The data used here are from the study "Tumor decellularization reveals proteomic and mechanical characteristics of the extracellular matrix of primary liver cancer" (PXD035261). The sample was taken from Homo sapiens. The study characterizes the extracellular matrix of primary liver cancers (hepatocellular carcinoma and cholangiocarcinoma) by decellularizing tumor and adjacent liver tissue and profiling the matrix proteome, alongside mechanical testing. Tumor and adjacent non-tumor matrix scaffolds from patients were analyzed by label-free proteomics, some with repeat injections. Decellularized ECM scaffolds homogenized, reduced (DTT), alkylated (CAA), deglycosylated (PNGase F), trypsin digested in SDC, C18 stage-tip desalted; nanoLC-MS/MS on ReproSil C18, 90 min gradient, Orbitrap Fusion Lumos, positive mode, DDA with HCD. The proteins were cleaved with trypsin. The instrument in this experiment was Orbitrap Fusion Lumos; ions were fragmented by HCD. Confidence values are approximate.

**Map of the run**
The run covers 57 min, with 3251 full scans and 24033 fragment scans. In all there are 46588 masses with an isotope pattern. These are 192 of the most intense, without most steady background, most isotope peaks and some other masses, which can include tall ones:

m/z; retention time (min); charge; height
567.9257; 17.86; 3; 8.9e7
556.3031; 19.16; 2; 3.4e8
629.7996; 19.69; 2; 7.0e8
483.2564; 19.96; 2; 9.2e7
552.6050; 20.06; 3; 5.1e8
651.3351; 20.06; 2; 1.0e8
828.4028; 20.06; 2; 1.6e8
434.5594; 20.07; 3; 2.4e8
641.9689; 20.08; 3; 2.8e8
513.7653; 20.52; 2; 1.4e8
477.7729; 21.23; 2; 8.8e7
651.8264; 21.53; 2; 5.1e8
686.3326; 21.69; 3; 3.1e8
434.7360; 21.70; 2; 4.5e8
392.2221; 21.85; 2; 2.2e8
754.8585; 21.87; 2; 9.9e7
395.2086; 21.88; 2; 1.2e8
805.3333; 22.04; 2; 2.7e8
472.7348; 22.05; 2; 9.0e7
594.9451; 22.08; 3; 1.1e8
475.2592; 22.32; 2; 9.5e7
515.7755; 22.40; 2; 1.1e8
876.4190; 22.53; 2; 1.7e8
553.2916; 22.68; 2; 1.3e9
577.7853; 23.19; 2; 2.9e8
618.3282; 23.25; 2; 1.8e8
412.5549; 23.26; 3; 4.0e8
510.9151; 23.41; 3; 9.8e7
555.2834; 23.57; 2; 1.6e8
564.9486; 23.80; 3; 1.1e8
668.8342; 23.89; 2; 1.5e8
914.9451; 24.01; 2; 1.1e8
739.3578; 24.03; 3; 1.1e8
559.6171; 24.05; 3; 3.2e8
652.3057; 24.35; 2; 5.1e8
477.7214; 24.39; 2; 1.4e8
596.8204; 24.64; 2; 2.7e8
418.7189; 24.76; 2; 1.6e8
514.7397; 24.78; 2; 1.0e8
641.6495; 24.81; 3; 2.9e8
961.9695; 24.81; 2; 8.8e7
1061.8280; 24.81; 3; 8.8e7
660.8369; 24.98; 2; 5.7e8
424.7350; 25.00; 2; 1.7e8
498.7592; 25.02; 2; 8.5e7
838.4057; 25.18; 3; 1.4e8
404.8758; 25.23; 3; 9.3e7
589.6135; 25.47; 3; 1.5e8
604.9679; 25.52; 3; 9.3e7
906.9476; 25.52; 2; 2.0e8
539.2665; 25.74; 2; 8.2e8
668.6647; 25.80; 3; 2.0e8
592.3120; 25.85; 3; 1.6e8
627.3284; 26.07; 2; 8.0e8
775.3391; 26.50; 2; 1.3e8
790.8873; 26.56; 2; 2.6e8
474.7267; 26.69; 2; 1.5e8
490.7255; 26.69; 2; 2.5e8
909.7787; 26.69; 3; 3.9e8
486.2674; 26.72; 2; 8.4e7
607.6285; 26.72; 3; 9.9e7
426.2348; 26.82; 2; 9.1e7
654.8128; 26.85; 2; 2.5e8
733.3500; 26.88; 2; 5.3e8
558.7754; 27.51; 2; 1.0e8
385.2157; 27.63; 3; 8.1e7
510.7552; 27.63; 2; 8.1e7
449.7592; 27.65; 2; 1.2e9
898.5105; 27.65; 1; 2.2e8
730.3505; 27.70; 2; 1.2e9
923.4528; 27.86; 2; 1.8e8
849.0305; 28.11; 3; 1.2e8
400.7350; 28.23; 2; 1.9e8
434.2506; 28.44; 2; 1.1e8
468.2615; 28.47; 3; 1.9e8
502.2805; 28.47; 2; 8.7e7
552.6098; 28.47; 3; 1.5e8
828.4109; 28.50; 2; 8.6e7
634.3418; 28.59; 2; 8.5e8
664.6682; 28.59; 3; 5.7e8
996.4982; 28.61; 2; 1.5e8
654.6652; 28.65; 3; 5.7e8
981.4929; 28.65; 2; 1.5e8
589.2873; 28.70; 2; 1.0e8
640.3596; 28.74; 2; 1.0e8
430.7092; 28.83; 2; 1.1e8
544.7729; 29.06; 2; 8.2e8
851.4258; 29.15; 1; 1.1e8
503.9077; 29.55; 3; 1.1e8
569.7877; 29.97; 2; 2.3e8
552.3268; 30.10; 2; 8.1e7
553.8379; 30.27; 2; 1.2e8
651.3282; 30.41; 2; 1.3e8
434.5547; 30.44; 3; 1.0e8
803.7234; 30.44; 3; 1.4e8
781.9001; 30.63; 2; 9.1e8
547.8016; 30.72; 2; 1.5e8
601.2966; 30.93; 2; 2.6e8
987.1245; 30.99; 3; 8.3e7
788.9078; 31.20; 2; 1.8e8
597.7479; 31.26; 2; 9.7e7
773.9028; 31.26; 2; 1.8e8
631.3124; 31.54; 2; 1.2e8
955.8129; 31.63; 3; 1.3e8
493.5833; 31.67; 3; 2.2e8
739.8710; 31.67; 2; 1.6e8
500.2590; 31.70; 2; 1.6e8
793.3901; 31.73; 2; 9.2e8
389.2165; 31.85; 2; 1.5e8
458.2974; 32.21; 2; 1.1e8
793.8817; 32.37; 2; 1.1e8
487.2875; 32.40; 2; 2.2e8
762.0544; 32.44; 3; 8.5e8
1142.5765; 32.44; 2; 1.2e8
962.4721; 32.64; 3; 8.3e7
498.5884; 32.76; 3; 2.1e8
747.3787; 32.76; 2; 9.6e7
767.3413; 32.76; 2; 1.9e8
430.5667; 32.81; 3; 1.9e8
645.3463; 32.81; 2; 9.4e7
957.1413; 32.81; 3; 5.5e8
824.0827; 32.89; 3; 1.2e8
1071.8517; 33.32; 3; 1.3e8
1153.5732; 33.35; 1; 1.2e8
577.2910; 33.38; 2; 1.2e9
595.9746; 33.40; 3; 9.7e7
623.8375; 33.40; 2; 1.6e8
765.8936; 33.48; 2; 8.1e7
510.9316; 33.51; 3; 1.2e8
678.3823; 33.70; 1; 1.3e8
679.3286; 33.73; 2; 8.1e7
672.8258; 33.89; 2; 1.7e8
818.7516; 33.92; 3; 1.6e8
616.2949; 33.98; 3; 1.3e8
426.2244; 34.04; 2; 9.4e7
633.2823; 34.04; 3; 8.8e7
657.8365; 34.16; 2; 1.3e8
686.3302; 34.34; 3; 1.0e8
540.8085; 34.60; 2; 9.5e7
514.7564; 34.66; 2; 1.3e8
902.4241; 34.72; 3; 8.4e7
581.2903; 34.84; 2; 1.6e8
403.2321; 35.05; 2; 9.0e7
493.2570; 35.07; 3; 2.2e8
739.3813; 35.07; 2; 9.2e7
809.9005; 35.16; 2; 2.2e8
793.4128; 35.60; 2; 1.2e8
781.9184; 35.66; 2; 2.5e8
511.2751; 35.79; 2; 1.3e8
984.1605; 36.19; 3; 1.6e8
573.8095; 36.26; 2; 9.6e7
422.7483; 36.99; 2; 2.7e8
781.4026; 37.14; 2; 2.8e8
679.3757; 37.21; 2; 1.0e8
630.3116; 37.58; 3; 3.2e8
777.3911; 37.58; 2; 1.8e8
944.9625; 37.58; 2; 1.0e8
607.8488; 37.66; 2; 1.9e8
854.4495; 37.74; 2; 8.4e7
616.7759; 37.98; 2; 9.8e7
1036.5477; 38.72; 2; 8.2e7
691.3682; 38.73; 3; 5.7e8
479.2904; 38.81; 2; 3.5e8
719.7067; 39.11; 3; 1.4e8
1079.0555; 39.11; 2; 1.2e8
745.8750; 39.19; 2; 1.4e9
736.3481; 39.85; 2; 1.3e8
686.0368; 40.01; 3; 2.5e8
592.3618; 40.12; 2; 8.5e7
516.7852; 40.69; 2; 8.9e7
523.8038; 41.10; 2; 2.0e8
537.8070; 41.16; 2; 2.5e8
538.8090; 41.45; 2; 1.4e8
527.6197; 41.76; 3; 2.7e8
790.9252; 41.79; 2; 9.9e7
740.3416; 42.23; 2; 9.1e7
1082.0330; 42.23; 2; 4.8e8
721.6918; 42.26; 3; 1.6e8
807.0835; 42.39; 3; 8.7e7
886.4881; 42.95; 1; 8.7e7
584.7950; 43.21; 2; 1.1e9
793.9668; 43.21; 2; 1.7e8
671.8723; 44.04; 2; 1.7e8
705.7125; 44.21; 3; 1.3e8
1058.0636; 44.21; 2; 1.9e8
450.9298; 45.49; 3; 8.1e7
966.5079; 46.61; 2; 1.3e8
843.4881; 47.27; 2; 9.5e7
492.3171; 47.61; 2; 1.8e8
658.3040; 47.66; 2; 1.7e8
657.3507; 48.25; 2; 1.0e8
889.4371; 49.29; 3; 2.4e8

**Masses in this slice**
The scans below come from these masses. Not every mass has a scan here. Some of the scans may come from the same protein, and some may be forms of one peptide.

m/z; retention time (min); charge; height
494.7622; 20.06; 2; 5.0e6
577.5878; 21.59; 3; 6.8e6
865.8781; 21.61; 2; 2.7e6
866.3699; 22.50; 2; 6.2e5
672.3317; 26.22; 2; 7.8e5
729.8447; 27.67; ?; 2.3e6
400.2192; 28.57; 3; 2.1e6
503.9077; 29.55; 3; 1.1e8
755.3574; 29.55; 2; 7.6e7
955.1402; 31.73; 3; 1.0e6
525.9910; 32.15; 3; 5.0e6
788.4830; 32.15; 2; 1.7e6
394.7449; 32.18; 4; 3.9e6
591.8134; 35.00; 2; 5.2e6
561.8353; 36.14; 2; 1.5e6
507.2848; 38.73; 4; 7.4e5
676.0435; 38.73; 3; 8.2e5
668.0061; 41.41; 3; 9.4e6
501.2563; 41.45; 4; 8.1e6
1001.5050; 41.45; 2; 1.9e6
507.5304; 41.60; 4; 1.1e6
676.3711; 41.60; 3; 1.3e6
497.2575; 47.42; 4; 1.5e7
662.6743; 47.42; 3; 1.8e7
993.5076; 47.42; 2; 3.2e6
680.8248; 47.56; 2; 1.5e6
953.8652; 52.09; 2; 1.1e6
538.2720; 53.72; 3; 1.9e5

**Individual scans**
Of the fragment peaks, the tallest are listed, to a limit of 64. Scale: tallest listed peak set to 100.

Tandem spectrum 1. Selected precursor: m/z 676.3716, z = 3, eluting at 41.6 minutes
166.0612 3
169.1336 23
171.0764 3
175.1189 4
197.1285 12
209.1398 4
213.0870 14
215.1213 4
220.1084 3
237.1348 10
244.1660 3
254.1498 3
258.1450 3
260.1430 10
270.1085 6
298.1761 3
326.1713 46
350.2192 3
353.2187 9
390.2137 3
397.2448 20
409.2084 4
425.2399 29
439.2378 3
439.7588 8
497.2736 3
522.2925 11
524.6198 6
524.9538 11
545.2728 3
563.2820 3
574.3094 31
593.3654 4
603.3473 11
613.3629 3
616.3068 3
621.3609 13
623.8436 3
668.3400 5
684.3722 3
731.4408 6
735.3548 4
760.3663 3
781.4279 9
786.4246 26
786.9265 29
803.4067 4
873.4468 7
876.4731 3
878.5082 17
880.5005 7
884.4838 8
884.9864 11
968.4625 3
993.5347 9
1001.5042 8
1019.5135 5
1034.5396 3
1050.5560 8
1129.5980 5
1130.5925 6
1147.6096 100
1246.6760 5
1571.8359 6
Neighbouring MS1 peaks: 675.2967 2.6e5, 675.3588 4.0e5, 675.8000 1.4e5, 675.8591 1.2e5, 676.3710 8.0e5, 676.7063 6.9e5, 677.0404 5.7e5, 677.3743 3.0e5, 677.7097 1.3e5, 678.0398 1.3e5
Sequences that fit:
- MKPVPDLVPGN[Deamidated]FKSQLQK [almost certain]
Protein: Fibrinogen alpha chain (FGA, P02671)
Annotation:
- int(PV-28), 169.1336
- int(PV), 197.1285
- int(PD), 213.0870
- int(VPG), 254.1498
- y2-17, 258.1450
- b2, 260.1430
- int(PGN[Deamidated]), 270.1085
- int(PDL), 326.1713
- int(PVPD), 409.2084
- int(VPDL), 425.2399
- b4-17, 439.2378
- y7^2, 439.7588
- y8^2, 497.2736
- int(PVPDL), 522.2925
- int(PGN[Deamidated]FK), 545.2728
- y10^2, 574.3094
- y5, 603.3473
- int(PVPDLV), 621.3609
- y11^2, 623.8436
- b6, 668.3400
- y6, 731.4408
- b7, 781.4279
- y14^2, 786.4246
- y14^2 isotope, 786.9265
- y7, 878.5082
- b8, 880.5005
- y16^2, 884.4838
- y16^2 isotope, 884.9864
- y8, 993.5347
- y9, 1050.5560
- y10-18, 1129.5980
- y10-17, 1130.5925
- y10, 1147.6096
- y11, 1246.6760
- y14, 1571.8359

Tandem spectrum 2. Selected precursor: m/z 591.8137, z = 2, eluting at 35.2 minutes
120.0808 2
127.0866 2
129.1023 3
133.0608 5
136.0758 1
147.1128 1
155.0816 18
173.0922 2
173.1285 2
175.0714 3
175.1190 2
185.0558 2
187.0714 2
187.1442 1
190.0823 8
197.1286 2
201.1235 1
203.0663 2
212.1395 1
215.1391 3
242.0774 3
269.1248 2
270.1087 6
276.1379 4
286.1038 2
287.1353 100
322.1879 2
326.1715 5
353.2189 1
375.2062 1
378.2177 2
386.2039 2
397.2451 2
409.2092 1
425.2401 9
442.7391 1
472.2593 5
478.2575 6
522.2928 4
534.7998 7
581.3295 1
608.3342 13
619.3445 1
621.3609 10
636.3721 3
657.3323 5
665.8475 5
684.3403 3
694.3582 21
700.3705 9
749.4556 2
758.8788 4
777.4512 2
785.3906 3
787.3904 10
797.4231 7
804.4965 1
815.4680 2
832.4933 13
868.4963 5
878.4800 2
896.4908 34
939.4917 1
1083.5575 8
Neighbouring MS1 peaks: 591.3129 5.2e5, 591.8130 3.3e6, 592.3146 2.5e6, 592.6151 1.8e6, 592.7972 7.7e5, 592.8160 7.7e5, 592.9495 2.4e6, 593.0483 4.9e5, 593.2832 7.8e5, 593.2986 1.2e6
Sequences that fit:
- M[Oxidation]KPVPDLVPGN [highly likely]
Protein: Fibrinogen alpha chain (FGA, P02671)
Annotation:
- int(PG-28), 127.0866
- y1, 133.0608
- int(PG), 155.0816
- y2, 190.0823
- int(PV), 197.1286
- b2-64, 212.1395
- y3-18, 269.1248
- y3-17, 270.1087
- b2, 276.1379
- y3, 287.1353
- int(PDL), 326.1715
- y4, 386.2039
- int(PVPD), 409.2092
- int(VPDL), 425.2401
- b4, 472.2593
- int(PVPDL), 522.2928
- int(PVPDLV), 621.3609
- b6, 684.3403
- b7, 797.4231
- b8-64, 832.4933
- a8, 868.4963
- b8-18, 878.4800
- b8, 896.4908

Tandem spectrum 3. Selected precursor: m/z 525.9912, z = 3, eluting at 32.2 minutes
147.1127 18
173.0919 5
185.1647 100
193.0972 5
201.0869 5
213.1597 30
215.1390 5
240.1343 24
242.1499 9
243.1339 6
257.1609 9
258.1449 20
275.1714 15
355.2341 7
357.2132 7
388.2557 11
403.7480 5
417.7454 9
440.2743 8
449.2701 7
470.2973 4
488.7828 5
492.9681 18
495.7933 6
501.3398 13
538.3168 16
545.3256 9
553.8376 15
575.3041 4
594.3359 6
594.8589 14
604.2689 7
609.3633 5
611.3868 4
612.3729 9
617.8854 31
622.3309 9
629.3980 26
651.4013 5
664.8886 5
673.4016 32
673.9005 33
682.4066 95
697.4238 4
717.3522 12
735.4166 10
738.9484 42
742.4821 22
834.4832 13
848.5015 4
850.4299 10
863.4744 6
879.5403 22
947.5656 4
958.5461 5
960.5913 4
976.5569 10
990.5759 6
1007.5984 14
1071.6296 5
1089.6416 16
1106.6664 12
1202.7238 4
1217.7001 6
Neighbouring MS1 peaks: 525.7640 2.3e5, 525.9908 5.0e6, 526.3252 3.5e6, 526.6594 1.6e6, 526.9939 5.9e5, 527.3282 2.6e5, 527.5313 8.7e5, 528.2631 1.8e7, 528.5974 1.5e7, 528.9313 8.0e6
Sequences that fit:
- VIEKVQHIQLLQK [almost certain]
Protein: Fibrinogen alpha chain (FGA, P02671)
Annotation:
- y1, 147.1127
- a2, 185.1647
- b2, 213.1597
- int(IE-28), 215.1390
- int(IQ), 242.1499
- int(IE), 243.1339
- y2-18, 257.1609
- y2-17, 258.1449
- y2, 275.1714
- int(IQL), 355.2341
- int(EKV), 357.2132
- y3, 388.2557
- b7^2, 417.7454
- y7^2, 440.2743
- b4, 470.2973
- y12^3, 492.9681
- y8-17^2, 495.7933
- y4, 501.3398
- b9^2, 538.3168
- y9-17^2, 545.3256
- y9^2, 553.8376
- b10^2, 594.8589
- y5-17, 612.3729
- y10^2, 617.8854
- y5, 629.3980
- b11^2, 651.4013
- y11-18^2, 673.4016
- y11-18^2 isotope, 673.9005
- y11^2, 682.4066
- b6, 697.4238
- y12^2, 738.9484
- y6, 742.4821
- b7, 834.4832
- y7, 879.5403
- b8, 947.5656
- y8-17, 990.5759
- y8, 1007.5984
- y9-17, 1089.6416
- y9, 1106.6664

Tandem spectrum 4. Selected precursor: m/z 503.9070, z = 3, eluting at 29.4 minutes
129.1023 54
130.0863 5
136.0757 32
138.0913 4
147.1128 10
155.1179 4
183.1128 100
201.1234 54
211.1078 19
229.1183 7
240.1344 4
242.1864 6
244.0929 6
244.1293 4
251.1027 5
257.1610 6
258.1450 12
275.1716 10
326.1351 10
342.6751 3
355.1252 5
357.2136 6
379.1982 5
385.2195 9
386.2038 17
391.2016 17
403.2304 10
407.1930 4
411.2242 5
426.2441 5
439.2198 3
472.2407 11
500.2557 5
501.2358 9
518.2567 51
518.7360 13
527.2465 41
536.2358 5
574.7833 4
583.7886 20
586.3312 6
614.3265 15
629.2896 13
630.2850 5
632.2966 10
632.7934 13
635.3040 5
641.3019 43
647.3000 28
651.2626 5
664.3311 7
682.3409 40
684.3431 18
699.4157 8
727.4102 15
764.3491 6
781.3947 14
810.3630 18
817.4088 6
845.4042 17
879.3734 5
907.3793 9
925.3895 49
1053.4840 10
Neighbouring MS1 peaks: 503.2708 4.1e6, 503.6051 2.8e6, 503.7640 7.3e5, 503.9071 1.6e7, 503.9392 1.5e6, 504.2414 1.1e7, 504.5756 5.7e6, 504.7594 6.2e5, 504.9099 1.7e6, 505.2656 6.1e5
Sequences that fit:
- EVDLKDYEDQQK [almost certain]
Protein: Fibrinogen alpha chain (FGA, P02671)
Annotation:
- y1-18, 129.1023
- y1-17, 130.0863
- imm(Y), 136.0757
- y2^2, 138.0913
- y1, 147.1128
- a2, 201.1234
- b2-18, 211.1078
- b2, 229.1183
- int(LK), 242.1864
- int(DQ), 244.0929
- int(KD), 244.1293
- y2-18, 257.1610
- y2-17, 258.1450
- y2, 275.1716
- b3-18, 326.1351
- int(DLK), 357.2136
- y3-18, 385.2195
- y3-17, 386.2038
- y3, 403.2304
- int(KDY), 407.1930
- b4-18, 439.2198
- int(DLKD), 472.2407
- y4-17, 501.2358
- y4, 518.2567
- y8-17^2, 518.7360
- y8^2, 527.2465
- int(KDYE), 536.2358
- y9-18^2, 574.7833
- y9^2, 583.7886
- y5-18, 629.2896
- y10-18^2, 632.2966
- y10-17^2, 632.7934
- y10^2, 641.3019
- y5, 647.3000
- b6-18, 682.3409
- y6, 810.3630
- b7-18, 845.4042
- y7-18, 907.3793
- y7, 925.3895
- y8, 1053.4840

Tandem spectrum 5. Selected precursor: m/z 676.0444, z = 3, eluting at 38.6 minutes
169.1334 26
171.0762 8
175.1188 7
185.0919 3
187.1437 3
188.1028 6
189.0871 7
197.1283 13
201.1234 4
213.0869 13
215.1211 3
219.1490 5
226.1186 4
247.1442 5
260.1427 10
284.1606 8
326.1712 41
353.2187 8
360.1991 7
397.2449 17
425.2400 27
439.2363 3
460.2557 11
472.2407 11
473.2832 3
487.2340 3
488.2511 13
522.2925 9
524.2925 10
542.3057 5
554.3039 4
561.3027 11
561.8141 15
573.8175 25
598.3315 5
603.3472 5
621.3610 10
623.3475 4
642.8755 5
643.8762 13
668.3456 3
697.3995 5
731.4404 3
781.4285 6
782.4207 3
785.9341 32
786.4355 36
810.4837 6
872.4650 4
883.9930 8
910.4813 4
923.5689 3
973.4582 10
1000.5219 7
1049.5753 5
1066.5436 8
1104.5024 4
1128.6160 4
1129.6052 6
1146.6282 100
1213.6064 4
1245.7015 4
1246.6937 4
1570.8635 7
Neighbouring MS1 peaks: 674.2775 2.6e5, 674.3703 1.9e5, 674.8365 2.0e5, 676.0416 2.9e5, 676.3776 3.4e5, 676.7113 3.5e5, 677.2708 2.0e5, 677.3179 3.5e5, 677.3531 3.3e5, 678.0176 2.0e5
Compared with scan 1, this peptide measures about 0.98 Da lighter. Recurring here: scan 1's b2, b6, b7, y5 and y6. Shifted by that mass, divided by the ion's charge: scan 1's y9 to 1049.5753, y10 to 1146.6282, y10^2 to 573.8175, y11 to 1245.7015, y11^2 to 623.3475.
Sequences that fit:
- MKPVPDLVPGNFKSQLQK [highly likely]
Protein: Fibrinogen alpha chain (FGA, P02671)
Annotation:
- b2, 260.1427
- int(PDL), 326.1712
- int(VPDL), 425.2400
- b4-17, 439.2363
- int(PVPDL), 522.2925
- y10^2, 573.8175
- y5, 603.3472
- int(PVPDLV), 621.3610
- y11^2, 623.3475
- b6, 668.3456
- y6, 731.4404
- b7, 781.4285
- y14^2, 785.9341
- y14^2 isotope, 786.4355
- y16^2, 883.9930
- y9, 1049.5753
- y10-18, 1128.6160
- y10-17, 1129.6052
- y10, 1146.6282
- y11, 1245.7015
- y14, 1570.8635

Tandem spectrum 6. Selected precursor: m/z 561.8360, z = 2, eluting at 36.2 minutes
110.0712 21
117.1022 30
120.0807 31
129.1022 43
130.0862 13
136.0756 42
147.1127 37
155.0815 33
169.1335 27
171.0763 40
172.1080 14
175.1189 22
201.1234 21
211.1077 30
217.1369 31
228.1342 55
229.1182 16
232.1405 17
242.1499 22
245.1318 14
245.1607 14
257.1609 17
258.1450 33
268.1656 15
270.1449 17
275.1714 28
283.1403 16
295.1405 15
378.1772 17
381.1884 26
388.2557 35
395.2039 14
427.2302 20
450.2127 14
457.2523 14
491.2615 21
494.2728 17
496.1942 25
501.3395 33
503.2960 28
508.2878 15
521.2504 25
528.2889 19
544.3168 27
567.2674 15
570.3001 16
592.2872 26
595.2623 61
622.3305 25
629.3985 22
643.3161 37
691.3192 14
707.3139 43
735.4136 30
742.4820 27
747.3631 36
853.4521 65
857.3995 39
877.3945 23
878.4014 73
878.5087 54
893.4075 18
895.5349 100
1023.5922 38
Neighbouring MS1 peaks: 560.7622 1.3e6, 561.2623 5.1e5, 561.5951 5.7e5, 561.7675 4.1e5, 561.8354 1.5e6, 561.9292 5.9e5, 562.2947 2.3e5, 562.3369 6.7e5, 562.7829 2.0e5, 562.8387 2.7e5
Relative to scan 3, the neutral mass is about 453.29 Da lighter. Recurring here: that scan's y1, y2, y3, y4, y5 and y6. Shifted by that mass: that scan's b7 to 381.1884 (b3 here), b8 to 494.2728 (b4 here).
Sequences that fit:
- VQH[Oxidation]IQLLQK [highly likely]
Protein: Fibrinogen alpha chain (FGA, P02671)
Annotation:
- imm(H), 110.0712
- y1-18, 129.1022
- y1-17, 130.0862
- y1, 147.1127
- b2-17, 211.1077
- b2, 228.1342
- y2-18, 257.1609
- y2-17, 258.1450
- y2, 275.1714
- b3, 381.1884
- y3, 388.2557
- int(QH[Oxidation]I), 395.2039
- b4, 494.2728
- y4, 501.3395
- int(H[Oxidation]IQL), 508.2878
- b5, 622.3305
- y5, 629.3985
- b6, 735.4136
- y6, 742.4820
- y7-17, 878.5087
- y7, 895.5349
- y8, 1023.5922

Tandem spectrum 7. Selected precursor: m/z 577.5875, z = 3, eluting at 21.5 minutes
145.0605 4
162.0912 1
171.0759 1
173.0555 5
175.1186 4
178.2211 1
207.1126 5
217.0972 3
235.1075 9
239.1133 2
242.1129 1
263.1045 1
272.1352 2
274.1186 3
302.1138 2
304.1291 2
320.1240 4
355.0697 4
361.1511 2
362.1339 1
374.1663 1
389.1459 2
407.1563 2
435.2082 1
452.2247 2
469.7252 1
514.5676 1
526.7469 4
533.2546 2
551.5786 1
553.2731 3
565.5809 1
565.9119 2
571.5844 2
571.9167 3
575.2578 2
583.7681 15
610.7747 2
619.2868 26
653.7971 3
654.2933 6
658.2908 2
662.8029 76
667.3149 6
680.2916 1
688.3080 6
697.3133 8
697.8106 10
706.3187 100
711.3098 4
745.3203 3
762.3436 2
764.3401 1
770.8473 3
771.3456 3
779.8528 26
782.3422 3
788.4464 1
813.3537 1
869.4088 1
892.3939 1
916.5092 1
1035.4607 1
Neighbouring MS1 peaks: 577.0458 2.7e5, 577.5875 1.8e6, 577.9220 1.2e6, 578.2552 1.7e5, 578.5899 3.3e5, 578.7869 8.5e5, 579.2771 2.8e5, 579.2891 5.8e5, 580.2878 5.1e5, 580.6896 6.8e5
Sequences that fit:
- GDFSSANNRDNTYNR [almost certain]
Protein: Fibrinogen alpha chain (FGA, P02671)
Annotation:
- a2, 145.0605
- b2, 173.0555
- y1, 175.1186
- int(FS-28), 207.1126
- int(FS-18), 217.0972
- int(FS), 235.1075
- int(DF), 263.1045
- y2-17, 272.1352
- b3-18, 302.1138
- b3, 320.1240
- b4-18, 389.1459
- b4, 407.1563
- y3, 452.2247
- y7^2, 469.7252
- y8^2, 526.7469
- y4, 553.2731
- parent-18^3, 571.5844
- parent-17^3, 571.9167
- y9-17^2, 575.2578
- y9^2, 583.7681
- y10-17^2, 610.7747
- y10^2, 619.2868
- y11-18^2, 653.7971
- y11-17^2, 654.2933
- y11^2, 662.8029
- y5, 667.3149
- y12-18^2, 697.3133
- y12-17^2, 697.8106
- y12^2, 706.3187
- y13-18^2, 770.8473
- y13-17^2, 771.3456
- y13^2, 779.8528
- y6, 782.3422
- y8-17, 1035.4607

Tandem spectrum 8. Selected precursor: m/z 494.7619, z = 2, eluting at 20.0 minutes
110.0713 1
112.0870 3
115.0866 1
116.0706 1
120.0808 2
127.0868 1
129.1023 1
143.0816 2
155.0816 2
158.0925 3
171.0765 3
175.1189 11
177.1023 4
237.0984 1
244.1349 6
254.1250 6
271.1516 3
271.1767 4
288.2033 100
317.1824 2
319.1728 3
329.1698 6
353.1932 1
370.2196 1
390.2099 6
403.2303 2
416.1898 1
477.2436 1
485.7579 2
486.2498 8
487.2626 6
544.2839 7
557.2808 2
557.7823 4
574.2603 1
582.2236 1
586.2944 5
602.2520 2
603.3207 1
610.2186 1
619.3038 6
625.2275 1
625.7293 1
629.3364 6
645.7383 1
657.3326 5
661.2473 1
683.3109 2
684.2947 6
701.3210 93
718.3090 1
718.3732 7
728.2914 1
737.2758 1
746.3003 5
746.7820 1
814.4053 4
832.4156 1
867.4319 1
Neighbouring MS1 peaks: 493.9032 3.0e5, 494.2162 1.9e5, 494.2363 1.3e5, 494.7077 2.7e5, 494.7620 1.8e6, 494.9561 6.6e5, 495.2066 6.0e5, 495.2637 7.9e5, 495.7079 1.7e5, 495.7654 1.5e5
Sequences that fit:
- NRVSEDLR [almost certain]
Protein: Fibrinogen alpha chain (FGA, P02671)
Annotation:
- imm(R-17), 112.0870
- y1-17, 158.0925
- y1, 175.1189
- b2-17, 254.1250
- b2, 271.1516
- y2-17, 271.1767
- y2, 288.2033
- b3-17, 353.1932
- b3, 370.2196
- y3, 403.2303
- parent-18^2, 485.7579
- parent-17^2, 486.2498
- b5, 586.2944
- y5, 619.3038
- b6-18, 683.3109
- b6-17, 684.2947
- b6, 701.3210
- y6, 718.3732
- b7, 814.4053

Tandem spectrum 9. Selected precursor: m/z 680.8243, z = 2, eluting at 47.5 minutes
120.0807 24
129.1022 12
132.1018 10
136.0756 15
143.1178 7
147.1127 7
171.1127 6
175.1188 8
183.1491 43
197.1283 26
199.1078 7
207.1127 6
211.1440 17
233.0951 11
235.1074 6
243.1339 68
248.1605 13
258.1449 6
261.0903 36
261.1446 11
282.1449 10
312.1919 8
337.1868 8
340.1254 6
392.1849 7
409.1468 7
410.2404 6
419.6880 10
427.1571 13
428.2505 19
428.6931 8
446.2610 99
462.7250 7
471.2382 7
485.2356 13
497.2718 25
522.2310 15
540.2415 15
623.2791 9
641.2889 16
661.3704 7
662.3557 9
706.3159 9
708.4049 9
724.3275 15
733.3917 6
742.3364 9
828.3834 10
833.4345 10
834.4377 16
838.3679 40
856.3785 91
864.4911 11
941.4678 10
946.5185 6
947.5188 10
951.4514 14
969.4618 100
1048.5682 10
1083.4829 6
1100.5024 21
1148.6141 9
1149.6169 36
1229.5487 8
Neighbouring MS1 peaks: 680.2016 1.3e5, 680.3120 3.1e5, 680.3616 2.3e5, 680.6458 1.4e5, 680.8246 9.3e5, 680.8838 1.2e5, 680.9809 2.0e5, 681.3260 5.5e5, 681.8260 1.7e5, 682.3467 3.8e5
Sequences that fit:
- DSHSLTTNIMEI [almost certain]
Protein: Fibrinogen alpha chain (FGA, P02671)
Annotation:
- y1, 132.1018
- int(ME-28), 233.0951
- y2-18, 243.1339
- int(ME), 261.0903
- y2, 261.1446
- b3, 340.1254
- y3, 392.1849
- b4-18, 409.1468
- b8-18^2, 419.6880
- b4, 427.1571
- b8^2, 428.6931
- b9^2, 485.2356
- b5-18, 522.2310
- b5, 540.2415
- b6-18, 623.2791
- b6, 641.2889
- b7-18, 724.3275
- b7, 742.3364
- a8, 828.3834
- b8-18, 838.3679
- b8, 856.3785
- a9, 941.4678
- b9-18, 951.4514
- b9, 969.4618
- b10-17, 1083.4829
- b10, 1100.5024
- b11, 1229.5487

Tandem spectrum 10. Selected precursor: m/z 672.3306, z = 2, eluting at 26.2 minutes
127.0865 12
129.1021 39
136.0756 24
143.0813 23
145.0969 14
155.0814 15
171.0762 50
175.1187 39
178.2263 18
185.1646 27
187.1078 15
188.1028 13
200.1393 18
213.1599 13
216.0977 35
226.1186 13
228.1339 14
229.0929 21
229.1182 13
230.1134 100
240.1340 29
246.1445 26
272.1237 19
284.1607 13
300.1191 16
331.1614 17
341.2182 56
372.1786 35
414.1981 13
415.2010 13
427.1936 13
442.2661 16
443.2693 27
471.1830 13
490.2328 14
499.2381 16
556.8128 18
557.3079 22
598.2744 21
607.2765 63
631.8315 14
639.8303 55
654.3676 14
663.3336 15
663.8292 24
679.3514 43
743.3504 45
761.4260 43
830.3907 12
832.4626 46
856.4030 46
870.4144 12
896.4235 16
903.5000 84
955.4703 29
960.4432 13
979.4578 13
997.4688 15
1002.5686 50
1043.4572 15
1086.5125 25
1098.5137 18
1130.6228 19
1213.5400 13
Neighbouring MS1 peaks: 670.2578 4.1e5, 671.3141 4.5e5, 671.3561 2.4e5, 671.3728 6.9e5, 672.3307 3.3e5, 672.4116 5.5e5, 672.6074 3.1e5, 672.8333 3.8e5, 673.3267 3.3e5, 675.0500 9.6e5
Sequences that fit:
- NNKDSHSLTTNI [about even]
Protein: Fibrinogen alpha chain (FGA, P02671), if the peptide is right
Annotation:
- y2-18, 228.1339
- b2, 229.0929
- y2-17, 229.1182
- y2, 246.1445
- b9-18^2, 490.2328
- b9^2, 499.2381
- b11-17^2, 598.2744
- b8, 896.4235
- b9-18, 979.4578
- b9, 997.4688
- b10, 1098.5137

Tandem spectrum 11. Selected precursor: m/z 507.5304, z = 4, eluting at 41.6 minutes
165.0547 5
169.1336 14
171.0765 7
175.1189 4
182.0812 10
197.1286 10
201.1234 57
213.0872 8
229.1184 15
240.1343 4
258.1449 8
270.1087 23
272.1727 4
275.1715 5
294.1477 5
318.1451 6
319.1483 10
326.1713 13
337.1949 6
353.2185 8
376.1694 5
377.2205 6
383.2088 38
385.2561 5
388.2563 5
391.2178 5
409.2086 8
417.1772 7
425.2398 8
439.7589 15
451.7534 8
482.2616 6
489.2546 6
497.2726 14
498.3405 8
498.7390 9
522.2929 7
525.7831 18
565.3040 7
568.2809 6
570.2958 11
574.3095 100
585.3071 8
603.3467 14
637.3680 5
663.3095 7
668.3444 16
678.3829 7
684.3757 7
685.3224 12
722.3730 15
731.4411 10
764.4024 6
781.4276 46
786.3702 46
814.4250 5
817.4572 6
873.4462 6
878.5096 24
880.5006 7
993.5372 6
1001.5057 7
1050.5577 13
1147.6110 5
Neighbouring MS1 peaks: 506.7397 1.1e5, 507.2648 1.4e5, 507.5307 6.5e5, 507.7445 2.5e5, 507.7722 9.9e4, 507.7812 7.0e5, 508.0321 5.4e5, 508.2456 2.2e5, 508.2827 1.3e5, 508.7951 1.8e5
Same neutral mass as scan 1, in a different charge state and at about the same time. Recurring here: that scan's y6, y7, y7^2, y8, y8^2, y9, y10 and y10^2.
Sequences that fit:
- MKPVPDLVPGN[Deamidated]FKSQLQK [almost certain]
Protein: Fibrinogen alpha chain (FGA, P02671)
Annotation:
- int(PV-28), 169.1336
- int(PV), 197.1286
- int(DL-28), 201.1234
- int(PD), 213.0872
- int(DL), 229.1184
- y2-17, 258.1449
- int(PGN[Deamidated]), 270.1087
- y2, 275.1715
- int(PDL), 326.1713
- y10^3, 383.2088
- y3, 388.2563
- b7^2, 391.2178
- int(PVPD), 409.2086
- int(PGN[Deamidated]F), 417.1772
- int(VPDL), 425.2398
- y7^2, 439.7589
- y8^2, 497.2726
- int(PVPDL), 522.2929
- y9^2, 525.7831
- y10-18^2, 565.3040
- y10^2, 574.3095
- y5, 603.3467
- b6, 668.3444
- y6, 731.4411
- b7-17, 764.4024
- b7, 781.4276
- y7, 878.5096
- b8, 880.5006
- y8, 993.5372
- y9, 1050.5577
- y10, 1147.6110

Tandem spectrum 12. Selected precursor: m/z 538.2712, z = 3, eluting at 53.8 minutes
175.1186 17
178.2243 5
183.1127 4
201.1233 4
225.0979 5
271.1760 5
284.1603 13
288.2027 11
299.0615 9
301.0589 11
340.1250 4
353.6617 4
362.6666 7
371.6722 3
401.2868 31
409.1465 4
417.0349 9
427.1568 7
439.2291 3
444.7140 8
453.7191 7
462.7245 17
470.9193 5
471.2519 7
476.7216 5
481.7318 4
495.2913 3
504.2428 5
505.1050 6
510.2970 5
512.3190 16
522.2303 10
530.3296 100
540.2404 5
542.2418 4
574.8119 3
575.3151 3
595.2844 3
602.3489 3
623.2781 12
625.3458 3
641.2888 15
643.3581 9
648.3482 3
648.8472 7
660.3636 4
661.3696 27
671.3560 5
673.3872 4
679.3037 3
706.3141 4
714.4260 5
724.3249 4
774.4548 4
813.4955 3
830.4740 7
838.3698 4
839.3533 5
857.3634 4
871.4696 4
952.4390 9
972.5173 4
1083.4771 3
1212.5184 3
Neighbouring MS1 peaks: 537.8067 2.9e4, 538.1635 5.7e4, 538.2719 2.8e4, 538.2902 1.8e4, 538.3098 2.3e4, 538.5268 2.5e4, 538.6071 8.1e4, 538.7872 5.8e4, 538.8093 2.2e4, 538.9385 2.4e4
Relative to scan 9, this peptide measures about 252.16 Da heavier. Recurring here: that scan's b3, b4, b5 and b6.
Sequences that fit:
- DSHSLTTN[Ammonia-loss]IMEILR [highly likely]
Protein: Fibrinogen alpha chain (FGA, P02671)
Annotation:
- y1, 175.1186
- int(SL-18), 183.1127
- int(SL), 201.1233
- int(SH), 225.0979
- y2-17, 271.1760
- y2, 288.2027
- b3, 340.1250
- b7-18^2, 362.6666
- b7^2, 371.6722
- y3, 401.2868
- b4-18, 409.1465
- b4, 427.1568
- int(HSLT), 439.2291
- y12^3, 470.9193
- y12^3 isotope, 471.2519
- b9^2, 476.7216
- y4-18, 512.3190
- b5-18, 522.2303
- y4, 530.3296
- b5, 540.2404
- b10^2, 542.2418
- b6-18, 623.2781
- b6, 641.2888
- y5-18, 643.3581
- y5, 661.3696
- b7-18, 724.3249
- y6, 774.4548
- b8, 839.3533
- y7, 871.4696
- b9, 952.4390
- y8, 972.5173
- b10, 1083.4771
- b11, 1212.5184

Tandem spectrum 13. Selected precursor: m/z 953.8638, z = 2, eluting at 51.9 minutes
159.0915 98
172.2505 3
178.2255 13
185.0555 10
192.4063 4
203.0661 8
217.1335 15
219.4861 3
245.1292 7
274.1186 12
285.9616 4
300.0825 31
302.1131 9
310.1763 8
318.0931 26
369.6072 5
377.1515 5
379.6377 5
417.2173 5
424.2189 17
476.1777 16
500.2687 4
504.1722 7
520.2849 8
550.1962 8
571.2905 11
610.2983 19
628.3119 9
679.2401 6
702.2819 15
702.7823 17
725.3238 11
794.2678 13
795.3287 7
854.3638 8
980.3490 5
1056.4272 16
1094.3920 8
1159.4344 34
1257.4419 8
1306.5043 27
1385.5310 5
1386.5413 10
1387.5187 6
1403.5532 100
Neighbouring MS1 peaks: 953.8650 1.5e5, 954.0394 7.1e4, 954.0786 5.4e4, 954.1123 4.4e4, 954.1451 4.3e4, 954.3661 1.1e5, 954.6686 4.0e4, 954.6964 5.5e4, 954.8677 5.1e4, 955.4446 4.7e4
Sequences that fit:
- DSDWPFCSDEDWNYK [almost certain]
Protein: Fibrinogen alpha chain (FGA, P02671)
Annotation:
- imm(W), 159.0915
- b2-18, 185.0555
- b2, 203.0661
- int(PF-28), 217.1335
- int(PF), 245.1292
- int(DW-28), 274.1186
- b3-18, 300.0825
- int(DW), 302.1131
- y2, 310.1763
- b3, 318.0931
- y3, 424.2189
- a4, 476.1777
- b4, 504.1722
- int(PFCSD), 550.1962
- y4, 610.2983
- int(PFCSDE), 679.2401
- y11^2, 702.2819
- y11^2 isotope, 702.7823
- y5, 725.3238
- y12^2, 795.3287
- y6, 854.3638
- y8, 1056.4272
- y9, 1159.4344
- y10, 1306.5043
- y11-17, 1386.5413
- y11, 1403.5532

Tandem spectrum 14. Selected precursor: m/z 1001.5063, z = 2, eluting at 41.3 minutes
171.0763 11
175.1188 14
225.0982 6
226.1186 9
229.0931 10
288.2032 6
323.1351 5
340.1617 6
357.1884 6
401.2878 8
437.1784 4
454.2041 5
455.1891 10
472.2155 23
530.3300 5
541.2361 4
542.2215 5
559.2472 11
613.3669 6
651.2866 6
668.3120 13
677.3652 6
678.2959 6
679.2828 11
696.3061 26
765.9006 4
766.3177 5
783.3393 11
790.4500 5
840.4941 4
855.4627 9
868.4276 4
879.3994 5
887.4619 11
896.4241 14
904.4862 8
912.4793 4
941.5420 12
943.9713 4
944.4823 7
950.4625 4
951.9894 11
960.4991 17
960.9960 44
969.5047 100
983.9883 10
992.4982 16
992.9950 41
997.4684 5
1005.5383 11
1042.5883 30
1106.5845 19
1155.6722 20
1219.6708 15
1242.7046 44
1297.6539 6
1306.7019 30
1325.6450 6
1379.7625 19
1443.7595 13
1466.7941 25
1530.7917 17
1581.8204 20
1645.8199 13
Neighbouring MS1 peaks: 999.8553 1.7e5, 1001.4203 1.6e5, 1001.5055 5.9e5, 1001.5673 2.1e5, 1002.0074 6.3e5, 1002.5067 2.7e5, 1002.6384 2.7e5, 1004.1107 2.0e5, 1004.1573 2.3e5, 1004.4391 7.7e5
Relative to scan 12, this peptide measures about 389.21 Da heavier. Shared peaks include scan 12's y1, y2, y3 and y4.
Sequences that fit:
- NNKDSHSLTTNIM[Oxidation]EILR [almost certain]
Protein: Fibrinogen alpha chain (FGA, P02671)
Annotation:
- y1, 175.1188
- int(SH), 225.0982
- b2, 229.0931
- y2, 288.2032
- b3-17, 340.1617
- b3, 357.1884
- y3, 401.2878
- b4-18, 454.2041
- b4-17, 455.1891
- b4, 472.2155
- y4, 530.3300
- b5-18, 541.2361
- b5-17, 542.2215
- b5, 559.2472
- y5-64, 613.3669
- a6, 668.3120
- y5, 677.3652
- b6-18, 678.2959
- b6-17, 679.2828
- b6, 696.3061
- y13^2, 765.9006
- b7-17, 766.3177
- b7, 783.3393
- y6, 790.4500
- y7-64, 840.4941
- y15-64^2, 855.4627
- a8, 868.4276
- b8-17, 879.3994
- y15^2, 887.4619
- b8, 896.4241
- y7, 904.4862
- y16-64^2, 912.4793
- y8-64, 941.5420
- y16^2, 944.4823
- parent-64^2, 969.5047
- parent-18^2, 992.4982
- parent-17^2, 992.9950
- b9, 997.4684
- y8, 1005.5383
- y9-64, 1042.5883
- y9, 1106.5845
- y10-64, 1155.6722
- y10, 1219.6708
- y11-64, 1242.7046
- a12, 1297.6539
- y11, 1306.7019
- b12, 1325.6450
- y12-64, 1379.7625
- y12, 1443.7595
- y13-64, 1466.7941
- y13, 1530.7917
- y14-64, 1581.8204
- y14, 1645.8199

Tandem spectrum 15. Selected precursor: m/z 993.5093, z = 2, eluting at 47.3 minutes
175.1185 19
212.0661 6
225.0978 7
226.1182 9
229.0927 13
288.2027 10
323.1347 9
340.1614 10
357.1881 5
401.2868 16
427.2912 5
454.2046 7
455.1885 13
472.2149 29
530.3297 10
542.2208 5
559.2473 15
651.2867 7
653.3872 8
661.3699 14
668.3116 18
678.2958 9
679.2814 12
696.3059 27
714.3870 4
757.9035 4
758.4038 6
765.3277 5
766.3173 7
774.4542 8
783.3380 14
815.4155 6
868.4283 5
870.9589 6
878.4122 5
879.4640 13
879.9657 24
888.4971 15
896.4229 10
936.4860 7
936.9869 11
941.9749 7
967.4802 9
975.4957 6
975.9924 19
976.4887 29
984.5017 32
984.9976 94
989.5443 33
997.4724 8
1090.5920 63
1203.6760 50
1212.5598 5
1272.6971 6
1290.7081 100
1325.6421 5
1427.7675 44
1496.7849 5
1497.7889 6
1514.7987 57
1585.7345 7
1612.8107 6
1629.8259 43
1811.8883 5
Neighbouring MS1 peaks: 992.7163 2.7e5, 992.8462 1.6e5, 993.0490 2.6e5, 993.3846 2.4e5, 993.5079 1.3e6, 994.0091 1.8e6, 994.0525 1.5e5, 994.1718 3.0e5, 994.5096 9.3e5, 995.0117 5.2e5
Relative to scan 14, this peptide measures about 15.99 Da lighter. Shared peaks include scan 14's b7, b8, b9, b12, y1, y2, y3 and y4. Moved by the same mass: scan 14's y5 to 661.3699, y6 to 774.4542, y7 to 888.4971, y8 to 989.5443, y9 to 1090.5920.
Sequences that fit:
- NNKDSHSLTTNIMEILR [almost certain]
Protein: Fibrinogen alpha chain (FGA, P02671)
Annotation:
- y1, 175.1185
- b2-17, 212.0661
- int(SH), 225.0978
- b2, 229.0927
- y2, 288.2027
- b3-17, 340.1614
- b3, 357.1881
- y3, 401.2868
- b4-18, 454.2046
- b4-17, 455.1885
- b4, 472.2149
- y4, 530.3297
- b5-17, 542.2208
- b5, 559.2473
- y5, 661.3699
- a6, 668.3116
- b6-18, 678.2958
- b6-17, 679.2814
- b6, 696.3059
- y12^2, 714.3870
- y13^2, 757.9035
- y13^2 isotope, 758.4038
- b7-18, 765.3277
- b7-17, 766.3173
- y6, 774.4542
- b7, 783.3380
- y14^2, 815.4155
- a8, 868.4283
- y15-17^2, 870.9589
- b8-18, 878.4122
- y15^2, 879.4640
- y15^2 isotope, 879.9657
- y7, 888.4971
- b8, 896.4229
- y16^2, 936.4860
- y16^2 isotope, 936.9869
- parent-18^2, 984.5017
- parent-17^2, 984.9976
- y8, 989.5443
- b9, 997.4724
- y9, 1090.5920
- y10, 1203.6760
- b11, 1212.5598
- y11-18, 1272.6971
- y11, 1290.7081
- b12, 1325.6421
- y12, 1427.7675
- y13-18, 1496.7849
- y13-18 isotope, 1497.7889
- y13, 1514.7987
- b14, 1585.7345
- y14-17, 1612.8107
- y14, 1629.8259
- b16, 1811.8883

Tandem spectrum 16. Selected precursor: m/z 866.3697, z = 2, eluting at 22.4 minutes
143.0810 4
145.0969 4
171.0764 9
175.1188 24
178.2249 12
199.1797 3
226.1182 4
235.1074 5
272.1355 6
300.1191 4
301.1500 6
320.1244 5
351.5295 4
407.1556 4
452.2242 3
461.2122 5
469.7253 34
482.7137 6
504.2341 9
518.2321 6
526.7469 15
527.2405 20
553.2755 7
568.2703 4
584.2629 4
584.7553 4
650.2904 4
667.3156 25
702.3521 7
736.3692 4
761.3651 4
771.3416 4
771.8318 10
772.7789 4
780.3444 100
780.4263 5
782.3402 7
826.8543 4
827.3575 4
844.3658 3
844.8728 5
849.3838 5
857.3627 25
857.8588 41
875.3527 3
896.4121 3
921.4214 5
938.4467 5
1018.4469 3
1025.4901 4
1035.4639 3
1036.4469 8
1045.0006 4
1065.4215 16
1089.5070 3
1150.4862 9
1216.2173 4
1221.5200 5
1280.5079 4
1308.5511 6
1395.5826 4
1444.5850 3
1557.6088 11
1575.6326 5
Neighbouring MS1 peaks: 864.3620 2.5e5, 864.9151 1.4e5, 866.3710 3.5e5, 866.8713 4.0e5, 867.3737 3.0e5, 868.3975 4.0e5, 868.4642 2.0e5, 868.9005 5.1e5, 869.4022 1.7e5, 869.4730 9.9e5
Compared with scan 7, the neutral mass is about 0.98 Da heavier. The peaks in common include scan 7's b3, b4, y1, y3, y4, y5, y6 and y7^2. Moved by the same mass, divided by the ion's charge: scan 7's y8^2 to 527.2405, y9^2 to 584.2629, y13^2 to 780.3444.
Sequences that fit:
- GDFSSANN[Deamidated]RDNTYNR [highly likely]
- GDFSSAN[Deamidated]NRDNTYNR [less likely]
Protein: Fibrinogen alpha chain (FGA, P02671)
Annotation under the best match:
- y1, 175.1188
- int(FS), 235.1074
- y2-17, 272.1355
- b3, 320.1244
- b4, 407.1556
- y3, 452.2242
- y7-17^2, 461.2122
- y7^2, 469.7253
- y8-18^2, 518.2321
- y8^2, 527.2405
- y4, 553.2755
- y9^2, 584.2629
- y5-17, 650.2904
- y5, 667.3156
- y13-18^2, 771.3416
- y13-17^2, 771.8318
- y13^2, 780.3444
- y6, 782.3402
- parent-18^2, 857.3627
- parent-17^2, 857.8588
- y7-17, 921.4214
- y7, 938.4467
- y8-18, 1035.4639
- y8-17, 1036.4469
- b10, 1065.4215
- y9-17, 1150.4862
- y10-17, 1221.5200
- b12, 1280.5079
- y11-17, 1308.5511
- y12-17, 1395.5826
- b14, 1557.6088

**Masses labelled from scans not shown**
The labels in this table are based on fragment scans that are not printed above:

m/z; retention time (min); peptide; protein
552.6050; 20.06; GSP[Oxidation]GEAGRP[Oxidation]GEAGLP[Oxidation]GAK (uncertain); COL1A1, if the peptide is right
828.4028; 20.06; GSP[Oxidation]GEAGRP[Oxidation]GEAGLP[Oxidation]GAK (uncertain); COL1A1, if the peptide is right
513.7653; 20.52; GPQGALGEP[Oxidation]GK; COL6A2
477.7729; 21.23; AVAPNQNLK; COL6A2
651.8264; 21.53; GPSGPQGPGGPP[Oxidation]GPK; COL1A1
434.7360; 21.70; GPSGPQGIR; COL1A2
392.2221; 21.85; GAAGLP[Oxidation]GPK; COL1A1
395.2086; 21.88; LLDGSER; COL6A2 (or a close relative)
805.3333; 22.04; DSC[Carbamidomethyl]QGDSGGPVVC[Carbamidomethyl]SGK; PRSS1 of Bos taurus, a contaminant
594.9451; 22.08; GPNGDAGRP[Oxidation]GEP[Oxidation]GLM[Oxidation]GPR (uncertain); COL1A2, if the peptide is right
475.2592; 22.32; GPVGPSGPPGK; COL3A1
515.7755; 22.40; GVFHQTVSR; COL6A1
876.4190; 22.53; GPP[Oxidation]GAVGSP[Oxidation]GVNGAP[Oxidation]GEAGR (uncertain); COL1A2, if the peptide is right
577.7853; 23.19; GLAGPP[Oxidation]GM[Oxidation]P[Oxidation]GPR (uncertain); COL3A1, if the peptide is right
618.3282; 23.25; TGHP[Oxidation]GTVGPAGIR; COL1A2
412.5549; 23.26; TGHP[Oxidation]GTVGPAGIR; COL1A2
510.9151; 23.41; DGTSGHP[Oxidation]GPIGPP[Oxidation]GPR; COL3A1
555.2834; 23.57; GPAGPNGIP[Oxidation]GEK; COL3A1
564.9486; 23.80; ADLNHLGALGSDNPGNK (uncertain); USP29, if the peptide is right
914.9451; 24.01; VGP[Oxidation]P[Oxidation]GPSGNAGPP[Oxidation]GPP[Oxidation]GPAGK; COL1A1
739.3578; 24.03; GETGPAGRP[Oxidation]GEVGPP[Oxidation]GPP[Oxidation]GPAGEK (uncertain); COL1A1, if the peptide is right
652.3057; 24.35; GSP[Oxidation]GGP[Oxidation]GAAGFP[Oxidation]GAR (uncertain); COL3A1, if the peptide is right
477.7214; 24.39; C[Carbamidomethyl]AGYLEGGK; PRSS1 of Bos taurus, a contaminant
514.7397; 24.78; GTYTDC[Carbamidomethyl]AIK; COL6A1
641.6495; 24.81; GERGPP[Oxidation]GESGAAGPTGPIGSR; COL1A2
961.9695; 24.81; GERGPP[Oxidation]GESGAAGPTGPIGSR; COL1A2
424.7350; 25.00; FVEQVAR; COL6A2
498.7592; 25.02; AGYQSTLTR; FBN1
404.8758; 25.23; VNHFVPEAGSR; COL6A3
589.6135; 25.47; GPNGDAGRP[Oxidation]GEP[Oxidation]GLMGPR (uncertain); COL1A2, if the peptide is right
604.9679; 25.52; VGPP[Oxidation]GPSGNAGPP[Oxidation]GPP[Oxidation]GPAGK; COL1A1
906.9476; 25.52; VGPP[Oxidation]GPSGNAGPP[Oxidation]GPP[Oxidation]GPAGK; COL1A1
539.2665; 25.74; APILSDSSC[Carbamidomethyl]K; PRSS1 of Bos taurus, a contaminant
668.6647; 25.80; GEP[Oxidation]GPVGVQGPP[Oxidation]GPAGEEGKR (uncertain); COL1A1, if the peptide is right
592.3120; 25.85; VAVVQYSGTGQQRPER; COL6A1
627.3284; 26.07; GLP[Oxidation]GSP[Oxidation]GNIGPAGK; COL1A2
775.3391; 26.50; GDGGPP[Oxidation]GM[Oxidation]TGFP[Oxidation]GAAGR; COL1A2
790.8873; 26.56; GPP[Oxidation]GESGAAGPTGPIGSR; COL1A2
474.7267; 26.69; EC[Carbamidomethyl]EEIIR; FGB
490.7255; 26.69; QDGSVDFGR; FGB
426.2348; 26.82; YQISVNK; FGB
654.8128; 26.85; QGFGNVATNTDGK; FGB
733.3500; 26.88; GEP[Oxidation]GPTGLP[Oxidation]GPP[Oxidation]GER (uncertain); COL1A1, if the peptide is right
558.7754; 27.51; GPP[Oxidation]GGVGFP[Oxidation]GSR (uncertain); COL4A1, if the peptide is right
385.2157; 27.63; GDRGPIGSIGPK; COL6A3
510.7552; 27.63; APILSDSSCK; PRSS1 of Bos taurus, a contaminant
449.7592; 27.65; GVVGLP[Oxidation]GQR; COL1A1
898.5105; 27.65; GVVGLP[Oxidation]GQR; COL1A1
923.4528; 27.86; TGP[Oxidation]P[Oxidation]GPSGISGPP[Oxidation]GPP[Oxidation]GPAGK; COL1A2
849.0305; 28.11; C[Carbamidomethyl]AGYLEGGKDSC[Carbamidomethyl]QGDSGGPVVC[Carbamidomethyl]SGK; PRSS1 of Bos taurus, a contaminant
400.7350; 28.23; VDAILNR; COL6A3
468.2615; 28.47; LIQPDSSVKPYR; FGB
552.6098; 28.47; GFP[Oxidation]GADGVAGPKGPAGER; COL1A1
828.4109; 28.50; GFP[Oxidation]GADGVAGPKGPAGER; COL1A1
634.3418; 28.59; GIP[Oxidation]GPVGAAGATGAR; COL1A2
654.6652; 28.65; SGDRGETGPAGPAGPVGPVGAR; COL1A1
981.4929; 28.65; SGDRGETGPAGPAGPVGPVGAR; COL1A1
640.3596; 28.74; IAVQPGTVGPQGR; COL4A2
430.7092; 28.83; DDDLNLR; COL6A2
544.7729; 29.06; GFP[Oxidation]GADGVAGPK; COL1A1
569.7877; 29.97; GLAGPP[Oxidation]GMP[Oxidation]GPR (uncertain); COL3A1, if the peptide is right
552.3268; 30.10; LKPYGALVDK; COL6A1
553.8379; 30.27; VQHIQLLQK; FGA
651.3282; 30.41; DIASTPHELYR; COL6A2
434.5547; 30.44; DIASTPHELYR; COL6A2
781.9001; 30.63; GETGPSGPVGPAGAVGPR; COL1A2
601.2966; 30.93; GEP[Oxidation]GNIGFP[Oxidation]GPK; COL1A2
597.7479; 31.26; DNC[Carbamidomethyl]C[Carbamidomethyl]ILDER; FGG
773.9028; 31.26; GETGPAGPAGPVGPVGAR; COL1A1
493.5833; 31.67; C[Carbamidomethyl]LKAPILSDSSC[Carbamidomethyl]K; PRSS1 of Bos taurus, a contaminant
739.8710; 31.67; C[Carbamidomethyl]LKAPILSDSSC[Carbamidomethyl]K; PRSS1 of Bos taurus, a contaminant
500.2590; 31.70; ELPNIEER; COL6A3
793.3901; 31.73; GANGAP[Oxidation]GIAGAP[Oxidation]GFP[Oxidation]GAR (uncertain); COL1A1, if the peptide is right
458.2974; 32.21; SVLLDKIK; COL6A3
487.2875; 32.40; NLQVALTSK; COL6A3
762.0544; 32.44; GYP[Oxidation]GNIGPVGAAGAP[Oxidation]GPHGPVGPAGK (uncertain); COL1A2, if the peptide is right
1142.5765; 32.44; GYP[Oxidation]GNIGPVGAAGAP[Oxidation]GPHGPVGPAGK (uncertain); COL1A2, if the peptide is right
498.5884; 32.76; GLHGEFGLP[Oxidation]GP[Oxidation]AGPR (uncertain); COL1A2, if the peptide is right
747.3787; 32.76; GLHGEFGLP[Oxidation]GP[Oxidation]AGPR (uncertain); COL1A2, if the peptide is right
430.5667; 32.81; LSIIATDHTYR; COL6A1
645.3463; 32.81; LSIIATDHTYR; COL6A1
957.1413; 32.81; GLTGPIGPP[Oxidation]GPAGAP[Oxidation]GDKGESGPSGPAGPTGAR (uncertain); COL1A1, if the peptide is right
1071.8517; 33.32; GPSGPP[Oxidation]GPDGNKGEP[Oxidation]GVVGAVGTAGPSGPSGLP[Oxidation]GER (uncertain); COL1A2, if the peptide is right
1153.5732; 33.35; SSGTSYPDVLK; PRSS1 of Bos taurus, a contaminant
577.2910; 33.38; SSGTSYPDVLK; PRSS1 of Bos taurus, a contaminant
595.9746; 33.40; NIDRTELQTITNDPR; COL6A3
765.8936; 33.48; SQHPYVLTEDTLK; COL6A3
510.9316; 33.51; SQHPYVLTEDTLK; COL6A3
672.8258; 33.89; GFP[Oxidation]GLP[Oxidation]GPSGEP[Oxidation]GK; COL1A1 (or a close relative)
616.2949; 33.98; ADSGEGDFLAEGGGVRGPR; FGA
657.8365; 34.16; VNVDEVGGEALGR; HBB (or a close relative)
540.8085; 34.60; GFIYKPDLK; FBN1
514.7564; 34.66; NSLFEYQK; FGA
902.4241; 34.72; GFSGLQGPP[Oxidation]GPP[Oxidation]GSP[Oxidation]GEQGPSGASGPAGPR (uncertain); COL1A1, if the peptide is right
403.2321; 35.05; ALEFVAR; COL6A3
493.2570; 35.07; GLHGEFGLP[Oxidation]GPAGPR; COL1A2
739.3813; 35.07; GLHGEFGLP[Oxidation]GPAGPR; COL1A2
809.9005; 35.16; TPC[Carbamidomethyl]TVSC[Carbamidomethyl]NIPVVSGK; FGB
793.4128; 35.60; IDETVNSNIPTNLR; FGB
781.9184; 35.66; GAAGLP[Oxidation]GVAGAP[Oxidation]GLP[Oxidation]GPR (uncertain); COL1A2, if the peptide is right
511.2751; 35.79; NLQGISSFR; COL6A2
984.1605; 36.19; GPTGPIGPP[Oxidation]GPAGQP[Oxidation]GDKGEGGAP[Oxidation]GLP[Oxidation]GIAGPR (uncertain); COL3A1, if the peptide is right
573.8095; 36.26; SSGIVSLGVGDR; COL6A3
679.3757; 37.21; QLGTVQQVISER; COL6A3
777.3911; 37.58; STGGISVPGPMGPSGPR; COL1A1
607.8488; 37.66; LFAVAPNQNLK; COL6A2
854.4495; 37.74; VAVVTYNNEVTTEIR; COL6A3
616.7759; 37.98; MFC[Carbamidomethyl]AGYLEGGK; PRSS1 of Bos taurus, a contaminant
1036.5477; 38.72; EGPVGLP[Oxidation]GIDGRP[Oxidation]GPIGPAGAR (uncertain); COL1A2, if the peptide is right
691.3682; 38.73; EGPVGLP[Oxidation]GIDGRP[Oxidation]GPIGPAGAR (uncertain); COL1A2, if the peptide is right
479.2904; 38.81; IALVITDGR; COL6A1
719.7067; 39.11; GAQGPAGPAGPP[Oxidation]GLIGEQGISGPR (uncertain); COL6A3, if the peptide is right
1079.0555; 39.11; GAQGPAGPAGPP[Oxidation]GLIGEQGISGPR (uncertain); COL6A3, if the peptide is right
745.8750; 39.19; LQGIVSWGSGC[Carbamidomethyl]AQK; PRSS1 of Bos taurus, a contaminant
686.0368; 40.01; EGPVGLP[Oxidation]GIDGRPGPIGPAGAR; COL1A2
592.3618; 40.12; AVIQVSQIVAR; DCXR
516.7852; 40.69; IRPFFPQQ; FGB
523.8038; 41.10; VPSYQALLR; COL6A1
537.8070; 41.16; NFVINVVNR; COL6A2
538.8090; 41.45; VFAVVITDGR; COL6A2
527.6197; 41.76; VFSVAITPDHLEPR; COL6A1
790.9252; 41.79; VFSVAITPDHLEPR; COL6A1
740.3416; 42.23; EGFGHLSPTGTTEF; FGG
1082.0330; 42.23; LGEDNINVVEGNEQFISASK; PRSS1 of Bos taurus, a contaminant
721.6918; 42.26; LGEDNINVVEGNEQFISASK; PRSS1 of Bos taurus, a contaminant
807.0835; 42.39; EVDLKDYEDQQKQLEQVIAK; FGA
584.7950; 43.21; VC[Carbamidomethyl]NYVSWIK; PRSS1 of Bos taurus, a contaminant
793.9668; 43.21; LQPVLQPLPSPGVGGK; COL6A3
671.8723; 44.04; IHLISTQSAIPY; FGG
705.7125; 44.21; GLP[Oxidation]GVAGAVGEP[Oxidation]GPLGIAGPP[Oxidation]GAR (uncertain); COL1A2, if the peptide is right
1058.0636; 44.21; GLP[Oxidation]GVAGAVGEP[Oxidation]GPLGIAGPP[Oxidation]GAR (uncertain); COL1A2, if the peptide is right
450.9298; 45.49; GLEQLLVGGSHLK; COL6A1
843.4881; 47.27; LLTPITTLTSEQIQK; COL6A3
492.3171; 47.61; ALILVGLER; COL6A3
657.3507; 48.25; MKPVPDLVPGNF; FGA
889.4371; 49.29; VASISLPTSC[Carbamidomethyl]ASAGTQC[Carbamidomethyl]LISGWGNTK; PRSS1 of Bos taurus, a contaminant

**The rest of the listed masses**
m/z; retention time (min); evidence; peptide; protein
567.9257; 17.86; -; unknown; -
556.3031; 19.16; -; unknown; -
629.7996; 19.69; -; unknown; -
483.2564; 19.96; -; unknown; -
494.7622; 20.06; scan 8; NRVSEDLR; FGA
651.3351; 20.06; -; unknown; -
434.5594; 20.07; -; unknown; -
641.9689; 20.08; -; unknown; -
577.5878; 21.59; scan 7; GDFSSANNRDNTYNR; FGA
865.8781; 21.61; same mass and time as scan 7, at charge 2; GDFSSANNRDNTYNR; FGA
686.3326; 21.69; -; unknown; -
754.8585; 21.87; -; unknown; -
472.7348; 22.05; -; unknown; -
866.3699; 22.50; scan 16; GDFSSANN[Deamidated]RDNTYNR (site uncertain); FGA
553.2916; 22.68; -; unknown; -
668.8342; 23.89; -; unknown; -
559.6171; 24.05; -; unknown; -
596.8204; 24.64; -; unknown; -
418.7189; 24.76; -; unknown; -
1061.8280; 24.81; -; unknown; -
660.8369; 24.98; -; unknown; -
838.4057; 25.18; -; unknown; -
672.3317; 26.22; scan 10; NNKDSHSLTTNI (uncertain); FGA, if the peptide is right
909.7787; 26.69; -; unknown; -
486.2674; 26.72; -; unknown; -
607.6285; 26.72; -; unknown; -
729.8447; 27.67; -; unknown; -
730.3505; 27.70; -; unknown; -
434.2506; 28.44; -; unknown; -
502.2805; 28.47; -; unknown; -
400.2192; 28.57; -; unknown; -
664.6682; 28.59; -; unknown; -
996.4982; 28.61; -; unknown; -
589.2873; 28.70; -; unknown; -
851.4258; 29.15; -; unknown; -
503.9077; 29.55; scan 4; EVDLKDYEDQQK; FGA
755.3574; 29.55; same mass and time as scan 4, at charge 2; EVDLKDYEDQQK; FGA
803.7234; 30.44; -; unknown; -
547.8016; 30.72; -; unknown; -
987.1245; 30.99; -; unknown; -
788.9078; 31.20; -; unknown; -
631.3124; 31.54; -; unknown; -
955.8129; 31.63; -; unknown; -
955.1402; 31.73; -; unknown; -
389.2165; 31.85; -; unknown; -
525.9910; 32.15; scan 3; VIEKVQHIQLLQK; FGA
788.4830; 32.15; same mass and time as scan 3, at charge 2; VIEKVQHIQLLQK; FGA
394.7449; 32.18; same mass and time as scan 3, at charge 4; VIEKVQHIQLLQK; FGA
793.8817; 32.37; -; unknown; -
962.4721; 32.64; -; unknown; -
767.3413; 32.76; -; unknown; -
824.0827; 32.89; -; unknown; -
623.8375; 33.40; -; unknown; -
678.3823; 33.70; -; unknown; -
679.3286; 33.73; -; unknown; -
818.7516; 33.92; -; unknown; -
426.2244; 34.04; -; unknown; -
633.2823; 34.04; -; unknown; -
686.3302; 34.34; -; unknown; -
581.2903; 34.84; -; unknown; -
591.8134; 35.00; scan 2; M[Oxidation]KPVPDLVPGN; FGA
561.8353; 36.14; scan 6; VQH[Oxidation]IQLLQK; FGA
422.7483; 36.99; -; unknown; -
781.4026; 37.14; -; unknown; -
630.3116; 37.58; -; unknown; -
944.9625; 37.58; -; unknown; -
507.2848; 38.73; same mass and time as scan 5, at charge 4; MKPVPDLVPGNFKSQLQK; FGA
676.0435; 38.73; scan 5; MKPVPDLVPGNFKSQLQK; FGA
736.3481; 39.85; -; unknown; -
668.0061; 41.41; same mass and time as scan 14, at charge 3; NNKDSHSLTTNIM[Oxidation]EILR; FGA
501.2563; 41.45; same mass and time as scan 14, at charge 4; NNKDSHSLTTNIM[Oxidation]EILR; FGA
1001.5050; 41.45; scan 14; NNKDSHSLTTNIM[Oxidation]EILR; FGA
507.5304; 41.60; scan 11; MKPVPDLVPGN[Deamidated]FKSQLQK; FGA
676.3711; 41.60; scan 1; MKPVPDLVPGN[Deamidated]FKSQLQK; FGA
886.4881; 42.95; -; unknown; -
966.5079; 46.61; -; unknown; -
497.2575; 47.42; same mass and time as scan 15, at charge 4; NNKDSHSLTTNIMEILR; FGA
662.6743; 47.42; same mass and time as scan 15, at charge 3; NNKDSHSLTTNIMEILR; FGA
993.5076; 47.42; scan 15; NNKDSHSLTTNIMEILR; FGA
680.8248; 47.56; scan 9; DSHSLTTNIMEI; FGA
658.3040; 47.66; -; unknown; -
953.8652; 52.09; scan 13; DSDWPFCSDEDWNYK; FGA
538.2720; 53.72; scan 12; DSHSLTTN[Ammonia-loss]IMEILR; FGA

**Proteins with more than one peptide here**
- Scans 1, 2, 3, 4, 5, 6, 7, 8, 9, 11, 12, 13, 14, 15 and 16: 11 peptides of Fibrinogen alpha chain (FGA, P02671). These scans cover residues 49-63, 98-135, 145-157, 191-202 and 226-243 of its 866 residues. Scan 10 may belong here too.